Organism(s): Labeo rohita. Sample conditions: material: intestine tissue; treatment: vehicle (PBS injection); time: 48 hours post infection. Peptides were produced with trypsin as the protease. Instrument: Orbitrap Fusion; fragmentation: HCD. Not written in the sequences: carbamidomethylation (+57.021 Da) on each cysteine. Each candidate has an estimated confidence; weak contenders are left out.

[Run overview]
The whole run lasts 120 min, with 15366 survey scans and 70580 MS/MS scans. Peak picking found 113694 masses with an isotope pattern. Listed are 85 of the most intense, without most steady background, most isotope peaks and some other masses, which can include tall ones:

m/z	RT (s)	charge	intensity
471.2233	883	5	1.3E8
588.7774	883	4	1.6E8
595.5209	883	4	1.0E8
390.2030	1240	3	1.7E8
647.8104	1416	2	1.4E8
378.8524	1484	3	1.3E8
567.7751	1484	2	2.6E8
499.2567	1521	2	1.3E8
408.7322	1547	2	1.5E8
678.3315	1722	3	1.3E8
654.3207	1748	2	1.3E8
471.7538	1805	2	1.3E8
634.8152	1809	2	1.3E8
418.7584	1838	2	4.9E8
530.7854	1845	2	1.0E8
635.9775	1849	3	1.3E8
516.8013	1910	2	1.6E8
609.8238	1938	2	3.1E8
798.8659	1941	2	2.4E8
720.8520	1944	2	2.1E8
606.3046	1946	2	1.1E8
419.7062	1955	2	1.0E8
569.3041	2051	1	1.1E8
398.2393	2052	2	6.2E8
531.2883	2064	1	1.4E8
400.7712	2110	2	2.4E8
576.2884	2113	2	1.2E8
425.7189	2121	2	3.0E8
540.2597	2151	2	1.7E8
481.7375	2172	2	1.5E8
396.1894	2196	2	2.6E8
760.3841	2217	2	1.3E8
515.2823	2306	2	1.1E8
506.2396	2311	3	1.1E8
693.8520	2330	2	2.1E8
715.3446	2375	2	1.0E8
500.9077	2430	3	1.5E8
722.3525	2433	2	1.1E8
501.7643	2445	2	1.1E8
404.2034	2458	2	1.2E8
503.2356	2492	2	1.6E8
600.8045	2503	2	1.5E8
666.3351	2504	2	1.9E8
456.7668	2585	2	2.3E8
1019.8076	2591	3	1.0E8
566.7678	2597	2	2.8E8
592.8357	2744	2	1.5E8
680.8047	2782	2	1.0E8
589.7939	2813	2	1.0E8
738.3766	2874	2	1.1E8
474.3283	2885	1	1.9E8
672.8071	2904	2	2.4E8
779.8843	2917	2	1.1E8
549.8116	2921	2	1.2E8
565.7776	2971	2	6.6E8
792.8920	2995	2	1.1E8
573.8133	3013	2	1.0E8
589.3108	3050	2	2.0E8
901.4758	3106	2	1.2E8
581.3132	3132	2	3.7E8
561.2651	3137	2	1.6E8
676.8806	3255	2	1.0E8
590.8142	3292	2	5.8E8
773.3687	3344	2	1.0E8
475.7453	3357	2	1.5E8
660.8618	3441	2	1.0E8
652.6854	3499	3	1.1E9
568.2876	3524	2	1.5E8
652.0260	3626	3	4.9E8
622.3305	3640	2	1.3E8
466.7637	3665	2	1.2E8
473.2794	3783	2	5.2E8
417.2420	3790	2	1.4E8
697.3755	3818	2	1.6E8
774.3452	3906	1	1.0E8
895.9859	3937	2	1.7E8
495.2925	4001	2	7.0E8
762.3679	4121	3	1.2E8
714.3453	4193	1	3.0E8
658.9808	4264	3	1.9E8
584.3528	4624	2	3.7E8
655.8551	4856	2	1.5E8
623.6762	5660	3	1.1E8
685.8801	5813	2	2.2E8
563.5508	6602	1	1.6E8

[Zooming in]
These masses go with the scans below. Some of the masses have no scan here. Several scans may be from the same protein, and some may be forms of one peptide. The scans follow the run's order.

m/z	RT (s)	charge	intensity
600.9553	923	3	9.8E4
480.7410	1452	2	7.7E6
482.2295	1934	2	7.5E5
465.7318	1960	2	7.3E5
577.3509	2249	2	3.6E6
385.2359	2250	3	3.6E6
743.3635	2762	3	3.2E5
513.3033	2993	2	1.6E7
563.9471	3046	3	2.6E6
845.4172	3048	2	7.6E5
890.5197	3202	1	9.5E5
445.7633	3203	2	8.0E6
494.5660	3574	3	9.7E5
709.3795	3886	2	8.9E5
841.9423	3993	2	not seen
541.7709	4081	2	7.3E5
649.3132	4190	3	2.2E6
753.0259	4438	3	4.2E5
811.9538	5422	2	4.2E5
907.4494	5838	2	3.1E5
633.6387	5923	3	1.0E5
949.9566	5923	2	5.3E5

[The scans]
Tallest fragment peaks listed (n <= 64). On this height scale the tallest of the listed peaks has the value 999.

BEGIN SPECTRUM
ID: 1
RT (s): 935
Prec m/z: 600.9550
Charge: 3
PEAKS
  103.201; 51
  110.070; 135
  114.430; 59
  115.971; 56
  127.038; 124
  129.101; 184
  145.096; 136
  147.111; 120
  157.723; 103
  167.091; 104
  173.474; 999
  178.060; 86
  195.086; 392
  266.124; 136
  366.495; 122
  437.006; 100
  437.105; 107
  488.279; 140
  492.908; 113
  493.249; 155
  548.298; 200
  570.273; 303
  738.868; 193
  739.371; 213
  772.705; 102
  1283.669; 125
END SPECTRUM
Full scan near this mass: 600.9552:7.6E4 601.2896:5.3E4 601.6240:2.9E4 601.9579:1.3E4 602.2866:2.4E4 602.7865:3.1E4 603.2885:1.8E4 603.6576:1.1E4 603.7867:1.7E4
Peak annotations: no assignments
Proposed peptide: none found

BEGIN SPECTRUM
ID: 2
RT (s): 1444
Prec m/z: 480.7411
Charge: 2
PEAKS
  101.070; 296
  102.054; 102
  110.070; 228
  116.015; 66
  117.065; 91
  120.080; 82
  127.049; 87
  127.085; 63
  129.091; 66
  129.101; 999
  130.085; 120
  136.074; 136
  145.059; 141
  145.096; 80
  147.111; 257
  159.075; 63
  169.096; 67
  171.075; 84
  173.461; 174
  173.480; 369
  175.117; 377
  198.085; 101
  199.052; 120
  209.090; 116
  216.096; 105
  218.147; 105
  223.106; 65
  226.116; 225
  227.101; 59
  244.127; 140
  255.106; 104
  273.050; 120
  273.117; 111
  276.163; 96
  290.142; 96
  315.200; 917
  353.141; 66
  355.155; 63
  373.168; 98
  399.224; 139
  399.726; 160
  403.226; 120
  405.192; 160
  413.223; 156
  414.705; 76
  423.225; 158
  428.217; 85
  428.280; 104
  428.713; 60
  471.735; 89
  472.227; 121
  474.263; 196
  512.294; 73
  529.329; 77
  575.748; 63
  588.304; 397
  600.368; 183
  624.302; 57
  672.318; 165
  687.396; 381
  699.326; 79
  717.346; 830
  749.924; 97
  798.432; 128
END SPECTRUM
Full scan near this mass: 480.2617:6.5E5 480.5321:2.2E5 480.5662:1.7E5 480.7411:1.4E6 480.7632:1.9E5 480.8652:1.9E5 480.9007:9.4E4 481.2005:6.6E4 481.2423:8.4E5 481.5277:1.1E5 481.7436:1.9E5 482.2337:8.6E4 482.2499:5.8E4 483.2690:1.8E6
Peak annotations: no assignments
Proposed peptide: no confident match

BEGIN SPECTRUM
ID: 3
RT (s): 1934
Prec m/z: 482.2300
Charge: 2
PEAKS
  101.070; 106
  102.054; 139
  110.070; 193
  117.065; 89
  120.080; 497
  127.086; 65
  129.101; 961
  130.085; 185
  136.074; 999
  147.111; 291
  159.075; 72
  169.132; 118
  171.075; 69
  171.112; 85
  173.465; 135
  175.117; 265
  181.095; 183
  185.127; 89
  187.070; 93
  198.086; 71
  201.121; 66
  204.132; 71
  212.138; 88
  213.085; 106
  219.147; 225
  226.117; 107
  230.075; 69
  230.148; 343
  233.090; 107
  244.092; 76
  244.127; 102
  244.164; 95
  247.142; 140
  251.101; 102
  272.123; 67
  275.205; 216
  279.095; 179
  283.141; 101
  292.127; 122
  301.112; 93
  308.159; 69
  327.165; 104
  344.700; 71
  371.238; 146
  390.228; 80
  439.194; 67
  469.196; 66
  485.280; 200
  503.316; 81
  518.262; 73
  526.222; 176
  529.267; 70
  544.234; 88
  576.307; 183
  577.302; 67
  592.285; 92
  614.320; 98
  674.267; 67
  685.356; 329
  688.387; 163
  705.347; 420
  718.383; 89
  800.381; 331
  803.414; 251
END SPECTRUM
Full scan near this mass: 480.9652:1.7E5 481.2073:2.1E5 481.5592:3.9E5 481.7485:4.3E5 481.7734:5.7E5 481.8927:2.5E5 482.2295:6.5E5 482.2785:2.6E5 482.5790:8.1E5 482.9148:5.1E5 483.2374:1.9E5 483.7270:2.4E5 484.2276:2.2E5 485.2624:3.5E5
Peak annotations: 175.117: y1, 371.238: y3, 485.280: y4, 614.320: y5, 685.356: y6, 800.381: y7, 279.095: b2, 251.101: a2, 102.054: Imm-E, 136.074: Imm-Y
Proposed peptide: YDAENPVR
Match probability: 99%
Next best: none

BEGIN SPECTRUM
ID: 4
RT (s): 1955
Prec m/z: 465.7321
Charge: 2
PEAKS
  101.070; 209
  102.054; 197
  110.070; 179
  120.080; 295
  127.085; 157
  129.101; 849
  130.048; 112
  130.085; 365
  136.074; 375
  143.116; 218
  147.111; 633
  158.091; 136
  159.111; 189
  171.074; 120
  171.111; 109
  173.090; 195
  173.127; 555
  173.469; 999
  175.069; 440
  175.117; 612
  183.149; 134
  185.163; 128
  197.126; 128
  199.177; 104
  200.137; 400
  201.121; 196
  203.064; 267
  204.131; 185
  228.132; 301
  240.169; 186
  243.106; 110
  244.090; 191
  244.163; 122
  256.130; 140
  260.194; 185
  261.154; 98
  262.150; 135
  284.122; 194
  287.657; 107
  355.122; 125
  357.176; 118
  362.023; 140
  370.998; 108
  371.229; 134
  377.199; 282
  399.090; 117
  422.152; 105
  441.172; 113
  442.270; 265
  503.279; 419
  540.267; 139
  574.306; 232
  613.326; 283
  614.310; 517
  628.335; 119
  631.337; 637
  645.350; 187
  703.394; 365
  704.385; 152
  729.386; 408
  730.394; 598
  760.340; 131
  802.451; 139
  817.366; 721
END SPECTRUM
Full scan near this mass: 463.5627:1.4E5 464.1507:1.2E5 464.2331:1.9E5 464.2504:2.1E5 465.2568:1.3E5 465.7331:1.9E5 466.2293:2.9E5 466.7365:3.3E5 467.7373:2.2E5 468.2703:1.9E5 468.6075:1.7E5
Peak annotations: 147.111: y1, 377.199: y3, 540.267: y4, 760.340: y6, 817.366: y7, 171.111: b2, 228.132: b3, 129.101: y1-H2O, 130.085: y1-NH3, 143.116: a2, 200.137: a3, 441.172: int. GGYY, 102.054: Imm-E, 136.074: Imm-Y
Proposed peptide: IGGYYTEK
Match probability: 99%
Next best: none

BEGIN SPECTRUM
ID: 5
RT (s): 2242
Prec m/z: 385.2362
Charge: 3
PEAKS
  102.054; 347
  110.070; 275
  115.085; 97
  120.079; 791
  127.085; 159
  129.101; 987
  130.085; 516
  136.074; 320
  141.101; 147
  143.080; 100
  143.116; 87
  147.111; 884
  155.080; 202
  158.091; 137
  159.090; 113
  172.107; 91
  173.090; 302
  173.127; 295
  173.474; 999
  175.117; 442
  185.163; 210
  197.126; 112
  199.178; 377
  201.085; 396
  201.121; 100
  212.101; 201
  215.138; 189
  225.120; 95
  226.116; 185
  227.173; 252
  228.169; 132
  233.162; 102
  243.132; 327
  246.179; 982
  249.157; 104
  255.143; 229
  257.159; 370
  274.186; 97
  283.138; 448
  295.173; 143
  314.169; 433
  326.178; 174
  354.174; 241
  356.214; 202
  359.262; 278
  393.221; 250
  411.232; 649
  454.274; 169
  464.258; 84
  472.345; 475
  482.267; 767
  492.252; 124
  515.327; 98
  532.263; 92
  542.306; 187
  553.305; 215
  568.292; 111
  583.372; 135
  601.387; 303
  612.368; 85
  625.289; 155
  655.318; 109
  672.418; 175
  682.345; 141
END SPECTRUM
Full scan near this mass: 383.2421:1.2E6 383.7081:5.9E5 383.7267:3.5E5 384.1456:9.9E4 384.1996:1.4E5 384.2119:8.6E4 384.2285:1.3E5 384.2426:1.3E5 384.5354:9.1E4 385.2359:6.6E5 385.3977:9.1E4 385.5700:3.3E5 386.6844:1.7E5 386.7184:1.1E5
Peak annotations: 147.111: y1, 246.179: y2, 359.262: y3, 472.345: y4, 601.387: y5, 672.418: y6, 257.159: b3, 411.232: b5, 482.267: b6, 553.305: b7, 682.345: b8, 129.101: y1-H2O, 130.085: y1-NH3, 228.169: y2-H2O, 583.372: y5-H2O, 120.079: b3-H2O²⁺, 393.221: b5-H2O, 464.258: b6-H2O, 454.274: a6, 212.101: int. GPG, 226.116: int. AGP, 283.138: int. AGPG, 314.169: int. AEL, 356.214: int. ELI, 102.054: Imm-E
Proposed peptide: KAGPGAAELIVK
Match probability: 99%
Next best: none

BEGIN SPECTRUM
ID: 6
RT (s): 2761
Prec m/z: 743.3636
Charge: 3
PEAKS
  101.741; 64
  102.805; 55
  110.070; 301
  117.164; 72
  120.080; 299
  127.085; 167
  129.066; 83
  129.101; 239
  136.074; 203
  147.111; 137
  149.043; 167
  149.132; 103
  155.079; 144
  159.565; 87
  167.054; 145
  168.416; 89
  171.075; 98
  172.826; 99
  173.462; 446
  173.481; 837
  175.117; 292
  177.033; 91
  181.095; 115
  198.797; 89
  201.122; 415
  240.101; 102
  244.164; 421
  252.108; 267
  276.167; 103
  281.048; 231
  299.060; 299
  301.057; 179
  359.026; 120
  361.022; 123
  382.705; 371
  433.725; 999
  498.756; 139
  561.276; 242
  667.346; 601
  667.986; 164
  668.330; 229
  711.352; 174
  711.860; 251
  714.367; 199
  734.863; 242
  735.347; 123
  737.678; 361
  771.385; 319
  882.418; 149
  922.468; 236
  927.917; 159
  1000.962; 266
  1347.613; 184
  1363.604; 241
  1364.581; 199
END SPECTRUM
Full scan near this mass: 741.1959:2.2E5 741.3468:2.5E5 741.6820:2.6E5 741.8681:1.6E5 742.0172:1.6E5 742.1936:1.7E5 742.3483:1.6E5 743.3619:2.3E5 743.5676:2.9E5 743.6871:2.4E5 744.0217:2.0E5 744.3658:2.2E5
Peak annotations: no assignments
Proposed peptide: unassigned

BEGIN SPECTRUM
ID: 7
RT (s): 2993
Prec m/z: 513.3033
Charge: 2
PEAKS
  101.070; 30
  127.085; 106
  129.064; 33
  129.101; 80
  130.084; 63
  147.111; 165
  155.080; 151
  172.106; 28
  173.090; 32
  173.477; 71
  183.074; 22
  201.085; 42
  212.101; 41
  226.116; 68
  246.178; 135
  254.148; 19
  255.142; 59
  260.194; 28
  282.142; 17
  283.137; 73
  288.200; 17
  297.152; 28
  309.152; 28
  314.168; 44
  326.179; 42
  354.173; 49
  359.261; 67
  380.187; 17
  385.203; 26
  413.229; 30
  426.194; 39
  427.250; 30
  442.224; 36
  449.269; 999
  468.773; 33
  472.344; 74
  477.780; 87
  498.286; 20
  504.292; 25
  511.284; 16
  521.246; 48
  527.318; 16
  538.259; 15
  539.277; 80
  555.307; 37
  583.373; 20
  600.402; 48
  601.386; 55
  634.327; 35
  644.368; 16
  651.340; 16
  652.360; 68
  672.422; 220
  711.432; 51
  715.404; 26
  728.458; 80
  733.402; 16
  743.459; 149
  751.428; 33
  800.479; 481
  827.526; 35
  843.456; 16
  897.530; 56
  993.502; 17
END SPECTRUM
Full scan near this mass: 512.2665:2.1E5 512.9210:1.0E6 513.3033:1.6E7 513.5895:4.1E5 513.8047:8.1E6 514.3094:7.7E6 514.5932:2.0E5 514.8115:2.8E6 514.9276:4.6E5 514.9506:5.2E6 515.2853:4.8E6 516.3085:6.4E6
Relative to scan 5, this peptide measures about 128.09 Da lighter. Recurring here: scan 5's y1, y2, y3, y4, y5 and y6. Moved by the same mass: scan 5's b3 to 129.064 (b2 here), b5 to 283.137 (b4 here), b6 to 354.173 (b5 here).
Peak annotations: 147.111: y1, 246.178: y2, 359.261: y3, 472.344: y4, 601.386: y5, 672.422: y6, 743.459: y7, 800.479: y8, 897.530: y9, 449.269: y9²⁺, 477.780: y10²⁺, 129.064: b2, 226.116: b3, 283.137: b4, 354.173: b5, 129.101: y1-H2O, 130.084: y1-NH3, 583.373: y5-H2O, 468.773: y10-H2O²⁺, 101.070: a2, 255.142: a4, 326.179: a5, 504.292: p-H2O²⁺, 127.085: int. GP-CO, 155.080: int. GP, 173.090: int. AE-CO, 183.074: int. AE-H2O, 201.085: int. AE, 212.101: int. GPG, 297.152: int. PGAA, 314.168: int. AEL, 385.203: int. AAEL, 426.194: int. PGAAE, 427.250: int. AELI, 539.277: int. PGAAEL
Proposed peptide: AGPGAAELIVK
Match probability: 99%
Next best: none

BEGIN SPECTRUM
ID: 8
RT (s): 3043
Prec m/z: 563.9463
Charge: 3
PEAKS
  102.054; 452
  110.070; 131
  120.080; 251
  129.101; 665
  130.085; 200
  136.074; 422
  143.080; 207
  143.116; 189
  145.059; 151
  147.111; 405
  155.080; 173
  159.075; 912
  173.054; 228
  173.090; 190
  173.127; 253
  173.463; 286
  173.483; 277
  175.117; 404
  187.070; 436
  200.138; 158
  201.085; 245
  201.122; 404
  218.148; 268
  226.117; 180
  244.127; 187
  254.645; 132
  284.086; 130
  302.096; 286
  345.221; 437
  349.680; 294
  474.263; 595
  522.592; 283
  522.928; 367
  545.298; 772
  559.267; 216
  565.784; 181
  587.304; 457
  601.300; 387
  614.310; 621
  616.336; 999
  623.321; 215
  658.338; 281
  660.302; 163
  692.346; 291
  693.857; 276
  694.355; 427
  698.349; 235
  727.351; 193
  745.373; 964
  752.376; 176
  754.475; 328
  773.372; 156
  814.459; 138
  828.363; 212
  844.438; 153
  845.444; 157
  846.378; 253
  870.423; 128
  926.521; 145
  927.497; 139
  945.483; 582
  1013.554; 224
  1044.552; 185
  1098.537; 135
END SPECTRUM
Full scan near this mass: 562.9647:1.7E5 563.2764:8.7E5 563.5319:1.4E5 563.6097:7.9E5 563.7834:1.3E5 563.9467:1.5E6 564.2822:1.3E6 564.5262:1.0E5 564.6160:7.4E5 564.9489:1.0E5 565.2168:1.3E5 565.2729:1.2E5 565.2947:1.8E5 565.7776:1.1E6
Peak annotations: 175.117: y1, 345.221: y3, 474.263: y4, 545.298: y5, 616.336: y6, 745.373: y7, 844.438: y8, 945.483: y9, 1044.552: y10, 752.376: y14²⁺, 187.070: b2, 846.378: b8, 828.363: b8-H2O, 159.075: a2, 102.054: Imm-E, 845.444: y8 M+1
Proposed peptide: DATDDKVTVEAAEAVR
Match probability: 99%
Next best: none

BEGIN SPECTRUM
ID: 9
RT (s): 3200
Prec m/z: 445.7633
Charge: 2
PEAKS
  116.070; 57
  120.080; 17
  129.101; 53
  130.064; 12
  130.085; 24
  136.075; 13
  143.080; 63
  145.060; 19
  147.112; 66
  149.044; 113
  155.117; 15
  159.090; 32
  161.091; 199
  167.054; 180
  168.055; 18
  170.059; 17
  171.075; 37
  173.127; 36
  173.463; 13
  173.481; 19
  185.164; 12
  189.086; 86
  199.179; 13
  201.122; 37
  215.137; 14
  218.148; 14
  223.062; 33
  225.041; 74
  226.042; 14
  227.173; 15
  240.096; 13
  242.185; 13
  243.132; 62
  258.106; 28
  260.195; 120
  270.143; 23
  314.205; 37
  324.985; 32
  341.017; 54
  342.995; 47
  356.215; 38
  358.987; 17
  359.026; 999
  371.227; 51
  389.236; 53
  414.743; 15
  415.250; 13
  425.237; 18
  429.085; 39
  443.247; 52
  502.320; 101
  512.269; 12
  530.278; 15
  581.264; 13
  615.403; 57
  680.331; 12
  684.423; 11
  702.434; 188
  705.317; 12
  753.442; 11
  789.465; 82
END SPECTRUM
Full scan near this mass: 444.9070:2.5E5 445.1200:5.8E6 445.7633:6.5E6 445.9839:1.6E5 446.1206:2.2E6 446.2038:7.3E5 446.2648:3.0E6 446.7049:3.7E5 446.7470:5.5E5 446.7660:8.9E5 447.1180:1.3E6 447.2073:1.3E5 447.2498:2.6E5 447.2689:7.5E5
Peak annotations: 147.112: y1, 260.195: y2, 389.236: y3, 502.320: y4, 615.403: y5, 702.434: y6, 789.465: y7, 189.086: b2, 129.101: y1-H2O, 130.085: y1-NH3, 242.185: y2-H2O, 371.227: y3-H2O, 684.423: y6-H2O, 171.075: b2-H2O, 258.106: b3-H2O, 161.091: a2, 314.205: int. SLL, 356.215: int. LLE, 443.247: int. SLLE
Proposed peptide: TSSLLELK
Match probability: 99%
Next best: none

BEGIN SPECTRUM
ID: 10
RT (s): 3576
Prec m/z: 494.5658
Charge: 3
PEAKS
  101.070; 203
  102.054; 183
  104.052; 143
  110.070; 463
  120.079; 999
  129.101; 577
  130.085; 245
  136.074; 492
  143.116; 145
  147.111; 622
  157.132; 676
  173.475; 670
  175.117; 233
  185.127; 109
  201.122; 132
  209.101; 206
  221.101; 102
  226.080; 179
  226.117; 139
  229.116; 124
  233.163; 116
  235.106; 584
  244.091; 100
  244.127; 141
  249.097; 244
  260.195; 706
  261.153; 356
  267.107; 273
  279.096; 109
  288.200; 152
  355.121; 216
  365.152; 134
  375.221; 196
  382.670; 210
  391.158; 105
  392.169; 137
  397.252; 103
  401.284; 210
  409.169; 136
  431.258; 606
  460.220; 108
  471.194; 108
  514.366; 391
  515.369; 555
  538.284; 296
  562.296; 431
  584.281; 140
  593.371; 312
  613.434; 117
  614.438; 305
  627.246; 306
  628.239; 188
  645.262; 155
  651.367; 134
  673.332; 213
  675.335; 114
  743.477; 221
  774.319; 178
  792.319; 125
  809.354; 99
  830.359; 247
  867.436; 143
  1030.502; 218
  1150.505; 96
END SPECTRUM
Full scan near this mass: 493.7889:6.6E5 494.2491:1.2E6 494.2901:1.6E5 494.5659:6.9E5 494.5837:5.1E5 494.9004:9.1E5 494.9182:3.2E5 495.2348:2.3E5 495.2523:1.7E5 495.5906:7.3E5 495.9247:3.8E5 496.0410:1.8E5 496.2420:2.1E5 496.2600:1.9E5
Peak annotations: 147.111: y1, 261.153: y2, 431.258: y4, 562.296: y5, 471.194: b4, 645.262: b6, 792.319: b7, 129.101: y1-H2O, 130.085: y1-NH3, 244.127: y2-NH3, 673.332: y6-NH3, 627.246: b6-H2O, 774.319: b7-H2O, 235.106: a2, 101.070: Imm-Q, 104.052: Imm-M, 110.070: Imm-H, 120.079: Imm-F
Proposed peptide: DFAHSSFQMGLNK
Match probability: 99%
Next best: none
Probably co-isolated: ALEHYTDLYDIK (3+), giving 185.127: b2, 260.195: y2, 375.221: y3, 538.284: y4, 651.367: y5, 830.359: b7, 867.436: y7, 1030.502: y8

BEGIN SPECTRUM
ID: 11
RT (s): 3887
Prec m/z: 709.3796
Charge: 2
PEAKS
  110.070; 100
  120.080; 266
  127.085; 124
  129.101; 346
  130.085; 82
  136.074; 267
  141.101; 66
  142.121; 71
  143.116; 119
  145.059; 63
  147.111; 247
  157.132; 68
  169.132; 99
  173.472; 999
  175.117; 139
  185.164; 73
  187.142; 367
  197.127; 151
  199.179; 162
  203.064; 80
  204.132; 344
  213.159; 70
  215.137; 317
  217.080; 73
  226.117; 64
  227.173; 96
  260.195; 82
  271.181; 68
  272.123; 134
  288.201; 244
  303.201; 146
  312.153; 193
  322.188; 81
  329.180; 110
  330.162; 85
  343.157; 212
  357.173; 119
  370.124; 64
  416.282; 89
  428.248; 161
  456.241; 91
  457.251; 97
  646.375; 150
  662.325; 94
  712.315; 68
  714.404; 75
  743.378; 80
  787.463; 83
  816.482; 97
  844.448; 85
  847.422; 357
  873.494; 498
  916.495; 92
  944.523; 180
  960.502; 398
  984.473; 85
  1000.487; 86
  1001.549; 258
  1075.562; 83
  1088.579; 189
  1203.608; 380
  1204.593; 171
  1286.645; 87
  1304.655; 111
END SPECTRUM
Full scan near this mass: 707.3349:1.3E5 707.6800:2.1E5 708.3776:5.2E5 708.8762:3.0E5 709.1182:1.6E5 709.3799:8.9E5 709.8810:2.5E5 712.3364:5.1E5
Peak annotations: 147.111: y1, 204.132: y2, 303.201: y3, 416.282: y4, 646.375: y6, 816.482: y8, 873.494: y9, 944.523: y10, 1001.549: y11, 1088.579: y12, 1203.608: y13, 1304.655: y14, 215.137: b2, 330.162: b3, 129.101: y1-H2O, 130.085: y1-NH3, 428.248: y9-H2O²⁺, 1286.645: y14-H2O, 197.127: b2-H2O, 312.153: b3-H2O, 187.142: a2, 145.059: int. SG, 185.164: int. LV-CO, 203.064: int. DS, 213.159: int. LV, 217.080: int. TD, 329.180: int. GGLT
Proposed peptide: LTDSGAGGLTELVGK
Match probability: 99%
Next best: none

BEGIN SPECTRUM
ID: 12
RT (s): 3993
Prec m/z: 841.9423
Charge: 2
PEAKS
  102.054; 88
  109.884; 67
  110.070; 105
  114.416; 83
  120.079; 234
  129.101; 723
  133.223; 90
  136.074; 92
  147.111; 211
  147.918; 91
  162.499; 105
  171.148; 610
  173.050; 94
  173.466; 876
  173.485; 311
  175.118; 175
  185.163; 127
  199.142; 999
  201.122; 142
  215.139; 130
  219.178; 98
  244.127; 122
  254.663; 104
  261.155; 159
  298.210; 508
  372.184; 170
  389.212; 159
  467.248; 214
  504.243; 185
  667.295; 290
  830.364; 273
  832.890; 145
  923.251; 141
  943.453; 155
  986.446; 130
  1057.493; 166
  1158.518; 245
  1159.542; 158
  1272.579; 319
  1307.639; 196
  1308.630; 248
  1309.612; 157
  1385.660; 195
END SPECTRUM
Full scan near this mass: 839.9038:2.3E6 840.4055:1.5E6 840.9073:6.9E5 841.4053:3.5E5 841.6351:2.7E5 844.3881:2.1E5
Peak annotations: 147.111: y1, 261.155: y2, 389.212: y3, 504.243: y4, 667.295: y5, 830.364: y6, 943.453: y7, 1057.493: y8, 1158.518: y9, 1272.579: y10, 1385.660: y11, 199.142: b2, 298.210: b3, 129.101: y1-H2O, 244.127: y2-NH3, 372.184: y3-NH3, 171.148: a2, 136.074: Imm-Y
Proposed peptide: VVVLNTNLYYDQNK
Match probability: 99%
Next best: none

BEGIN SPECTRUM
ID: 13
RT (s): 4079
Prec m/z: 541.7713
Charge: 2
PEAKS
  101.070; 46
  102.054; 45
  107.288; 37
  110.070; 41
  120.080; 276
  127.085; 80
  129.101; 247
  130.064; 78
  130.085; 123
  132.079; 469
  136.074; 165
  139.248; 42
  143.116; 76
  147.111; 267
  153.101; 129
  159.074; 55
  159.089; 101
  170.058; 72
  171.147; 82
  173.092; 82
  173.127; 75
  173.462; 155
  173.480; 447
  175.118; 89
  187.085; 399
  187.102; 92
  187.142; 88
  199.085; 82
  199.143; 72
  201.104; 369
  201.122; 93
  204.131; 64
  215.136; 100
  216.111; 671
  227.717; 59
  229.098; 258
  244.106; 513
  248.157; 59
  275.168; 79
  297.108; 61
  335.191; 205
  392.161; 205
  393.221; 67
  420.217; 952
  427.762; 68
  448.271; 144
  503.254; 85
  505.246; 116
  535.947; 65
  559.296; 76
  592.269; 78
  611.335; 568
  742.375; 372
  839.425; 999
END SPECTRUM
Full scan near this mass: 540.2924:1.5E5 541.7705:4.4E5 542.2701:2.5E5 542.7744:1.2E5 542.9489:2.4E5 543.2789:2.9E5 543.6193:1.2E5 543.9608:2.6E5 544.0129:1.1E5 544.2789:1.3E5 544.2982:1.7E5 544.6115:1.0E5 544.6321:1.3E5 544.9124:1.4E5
Peak annotations: 147.111: y1, 248.157: y2, 335.191: y3, 448.271: y4, 611.335: y5, 742.375: y6, 839.425: y7, 420.217: y7²⁺, 244.106: b2, 129.101: y1-H2O, 130.085: y1-NH3, 216.111: a2, 173.127: int. LS-CO, 201.104: int. PM-CO, 201.122: int. LS, 229.098: int. PM, 392.161: int. PMY, 505.246: int. PMYL, 136.074: Imm-Y, 159.089: Imm-W
Proposed peptide: GWPMYLSTK
Match probability: 99%
Next best: none

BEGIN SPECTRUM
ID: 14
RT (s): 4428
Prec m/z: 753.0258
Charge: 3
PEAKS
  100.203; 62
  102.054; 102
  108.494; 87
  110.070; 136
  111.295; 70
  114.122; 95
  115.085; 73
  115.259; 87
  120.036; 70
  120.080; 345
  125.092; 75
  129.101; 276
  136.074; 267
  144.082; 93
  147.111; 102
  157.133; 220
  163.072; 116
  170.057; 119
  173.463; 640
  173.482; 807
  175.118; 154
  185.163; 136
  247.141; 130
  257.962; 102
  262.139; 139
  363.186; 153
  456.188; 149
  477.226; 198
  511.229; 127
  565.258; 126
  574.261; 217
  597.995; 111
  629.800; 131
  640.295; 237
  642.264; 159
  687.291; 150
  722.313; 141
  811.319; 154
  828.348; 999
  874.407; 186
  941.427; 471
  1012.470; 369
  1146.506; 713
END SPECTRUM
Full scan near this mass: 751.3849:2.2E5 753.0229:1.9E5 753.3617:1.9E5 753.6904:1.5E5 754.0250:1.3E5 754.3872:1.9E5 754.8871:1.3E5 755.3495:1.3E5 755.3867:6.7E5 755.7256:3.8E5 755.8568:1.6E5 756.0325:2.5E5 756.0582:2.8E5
Peak annotations: 147.111: y1, 262.139: y2, 363.186: y3, 477.226: y4, 640.295: y5, 828.348: y7, 941.427: y8, 1012.470: y9, 247.141: b2, 874.407: b7, 1146.506: b11, 129.101: y1-H2O, 811.319: y7-NH3, 102.054: Imm-E, 110.070: Imm-H, 120.080: Imm-F, 136.074: Imm-Y
Proposed peptide: FVVHDFEGTGGVALGMYNTDK
Match probability: 99%
Next best: none

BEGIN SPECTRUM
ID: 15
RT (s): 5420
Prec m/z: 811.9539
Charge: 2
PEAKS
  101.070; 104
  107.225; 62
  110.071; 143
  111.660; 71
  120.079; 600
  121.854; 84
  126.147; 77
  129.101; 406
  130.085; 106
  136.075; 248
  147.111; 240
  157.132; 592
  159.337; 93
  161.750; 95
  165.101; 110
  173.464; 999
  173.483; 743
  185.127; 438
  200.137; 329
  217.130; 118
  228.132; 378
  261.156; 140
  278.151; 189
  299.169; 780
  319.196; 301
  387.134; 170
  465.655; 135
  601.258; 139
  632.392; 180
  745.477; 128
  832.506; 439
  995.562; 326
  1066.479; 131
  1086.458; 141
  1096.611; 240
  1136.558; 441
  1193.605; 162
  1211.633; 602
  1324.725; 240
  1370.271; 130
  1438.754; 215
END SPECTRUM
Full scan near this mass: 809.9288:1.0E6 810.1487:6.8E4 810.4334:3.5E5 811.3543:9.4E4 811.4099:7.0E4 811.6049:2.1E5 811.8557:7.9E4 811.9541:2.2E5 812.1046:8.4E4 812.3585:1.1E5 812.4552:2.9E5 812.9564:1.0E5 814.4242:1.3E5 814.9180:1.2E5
Peak annotations: 147.111: y1, 319.196: y3, 632.392: y6, 745.477: y7, 832.506: y8, 995.562: y9, 1096.611: y10, 1211.633: y11, 1324.725: y12, 1438.754: y13, 185.127: b2, 299.169: b3, 129.101: y1-H2O, 130.085: y1-NH3, 200.137: y2-H2O, 157.132: a2, 228.132: int. IN, 136.075: Imm-Y
Proposed peptide: AINLDTYSLSLLTAK
Match probability: 99%
Next best: none

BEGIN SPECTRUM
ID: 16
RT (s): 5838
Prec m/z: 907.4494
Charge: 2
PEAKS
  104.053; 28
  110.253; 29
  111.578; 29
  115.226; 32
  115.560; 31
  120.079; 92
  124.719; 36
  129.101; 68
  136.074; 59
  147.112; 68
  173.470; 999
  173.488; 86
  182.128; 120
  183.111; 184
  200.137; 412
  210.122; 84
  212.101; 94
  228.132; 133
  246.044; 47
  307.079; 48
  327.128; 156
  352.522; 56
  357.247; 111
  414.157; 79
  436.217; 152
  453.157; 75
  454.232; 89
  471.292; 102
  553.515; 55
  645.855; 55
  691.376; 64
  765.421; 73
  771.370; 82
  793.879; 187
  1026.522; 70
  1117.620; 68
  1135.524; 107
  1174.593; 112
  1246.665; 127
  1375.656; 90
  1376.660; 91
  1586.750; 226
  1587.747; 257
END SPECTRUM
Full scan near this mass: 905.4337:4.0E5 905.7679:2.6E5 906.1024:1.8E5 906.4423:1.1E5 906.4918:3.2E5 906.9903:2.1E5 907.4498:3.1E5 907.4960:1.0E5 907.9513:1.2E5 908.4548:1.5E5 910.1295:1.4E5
Peak annotations: 147.112: y1, 357.247: y3, 471.292: y4, 765.421: y6, 1026.522: y8, 1375.656: y11, 1586.750: y13, 793.879: y13²⁺, 228.132: b2, 129.101: y1-H2O, 210.122: b2-H2O, 200.137: a2, 327.128: int. PND, 414.157: int. PNDS, 120.079: Imm-F, 1376.660: y11 M+1, 1587.747: y13 M+1
Proposed peptide: QVPNDSFFNFFNPIK
Match probability: 99%
Next best: none

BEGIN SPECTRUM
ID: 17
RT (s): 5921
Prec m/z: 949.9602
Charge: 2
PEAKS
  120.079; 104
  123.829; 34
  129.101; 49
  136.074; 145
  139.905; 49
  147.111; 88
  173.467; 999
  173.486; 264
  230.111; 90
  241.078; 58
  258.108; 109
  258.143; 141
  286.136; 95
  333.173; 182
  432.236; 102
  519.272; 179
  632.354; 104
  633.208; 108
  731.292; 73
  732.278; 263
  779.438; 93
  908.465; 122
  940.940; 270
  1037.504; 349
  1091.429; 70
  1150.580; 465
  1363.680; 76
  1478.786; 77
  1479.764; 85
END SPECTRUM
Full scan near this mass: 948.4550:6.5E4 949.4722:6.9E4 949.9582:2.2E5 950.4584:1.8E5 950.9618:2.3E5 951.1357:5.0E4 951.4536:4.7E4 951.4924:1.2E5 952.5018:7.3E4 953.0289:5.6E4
Peak annotations: 147.111: y1, 333.173: y3, 432.236: y4, 519.272: y5, 632.354: y6, 908.465: y8, 1037.504: y9, 1150.580: y10, 258.108: b2, 129.101: y1-H2O, 258.143: y2-H2O, 241.078: b2-NH3, 633.208: b5-NH3, 731.292: b6-H2O, 732.278: b6-NH3, 230.111: a2, 940.940: p-H2O²⁺, 286.136: int. VGE, 120.079: Imm-F, 136.074: Imm-Y
Proposed peptide: QEYDNVIEEFLSVGEK
Match probability: 90%
Next best: none

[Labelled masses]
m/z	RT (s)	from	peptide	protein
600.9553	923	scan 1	no label	-
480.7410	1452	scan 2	no label	-
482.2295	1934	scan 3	YDAENPVR	Carnitine O-palmitoyltransferase liver isoform (A0A498L384)
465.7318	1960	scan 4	IGGYYTEK	Acid sphingomyelinase-like phosphodiesterase (A0ABQ8LZN0)
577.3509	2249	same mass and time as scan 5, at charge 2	KAGPGAAELIVK	Histone H1 (A0ABQ8MIJ2)
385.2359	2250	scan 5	KAGPGAAELIVK	Histone H1 (A0ABQ8MIJ2)
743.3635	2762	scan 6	no label	-
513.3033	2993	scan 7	AGPGAAELIVK	Histone H1 (A0ABQ8MIJ2)
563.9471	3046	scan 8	DATDDKVTVEAAEAVR	isocitrate dehydrogenase (NADP(+)) (A0A498N4I9)
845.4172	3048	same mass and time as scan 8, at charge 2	DATDDKVTVEAAEAVR	isocitrate dehydrogenase (NADP(+)) (A0A498N4I9)
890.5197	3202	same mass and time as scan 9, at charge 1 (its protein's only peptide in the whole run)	TSSLLELK	CD81 antigen (A0A498LA69) (rests on one peptide)
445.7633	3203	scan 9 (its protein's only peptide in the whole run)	TSSLLELK	CD81 antigen (A0A498LA69) (rests on one peptide)
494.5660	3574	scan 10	DFAHSSFQMGLNK	isocitrate dehydrogenase (NADP(+)) (A0A498N4I9)
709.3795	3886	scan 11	LTDSGAGGLTELVGK	Drebrin A isoform X1 (A0A498MA04)
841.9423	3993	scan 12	VVVLNTNLYYDQNK	Acid sphingomyelinase-like phosphodiesterase (A0ABQ8LZN0)
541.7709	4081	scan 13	GWPMYLSTK	isocitrate dehydrogenase (NADP(+)) (A0A498N4I9)
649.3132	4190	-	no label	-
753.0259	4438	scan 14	FVVHDFEGTGGVALGMYNTDK	isocitrate dehydrogenase (NADP(+)) (A0A498N4I9)
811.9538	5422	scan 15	AINLDTYSLSLLTAK	Drebrin A isoform X1 (A0A498MA04)
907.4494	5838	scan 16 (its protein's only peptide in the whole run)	QVPNDSFFNFFNPIK	Nucleosome assembly protein 1-like 4 (A0ABQ8MIF4) (rests on one peptide)
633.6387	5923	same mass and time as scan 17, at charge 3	QEYDNVIEEFLSVGEK	Aminopeptidase B (A0ABQ8M8J3)
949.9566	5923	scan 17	QEYDNVIEEFLSVGEK	Aminopeptidase B (A0ABQ8M8J3)

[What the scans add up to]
- Scans 4 and 12: 2 peptides of Acid sphingomyelinase-like phosphodiesterase (H4Q32_024367, A0ABQ8LZN0). These scans cover residues 189-196 and 205-218 of its 456 residues.
- Scans 5 and 7: 2 peptides of Histone H1 (H4Q32_000860, A0ABQ8MIJ2). These scans cover residues 26-37 of its 206 residues.
- Scans 8, 10, 13 and 14: 4 peptides of isocitrate dehydrogenase (NADP(+)) (ROHU_018757, A0A498N4I9). These scans cover residues 74-89, 191-211 and 215-236 of its 1165 residues.
- Scans 11 and 15: 2 peptides of Drebrin A isoform X1 (ROHU_027635, A0A498MA04). These scans cover residues 3-17 and 43-57 of its 715 residues.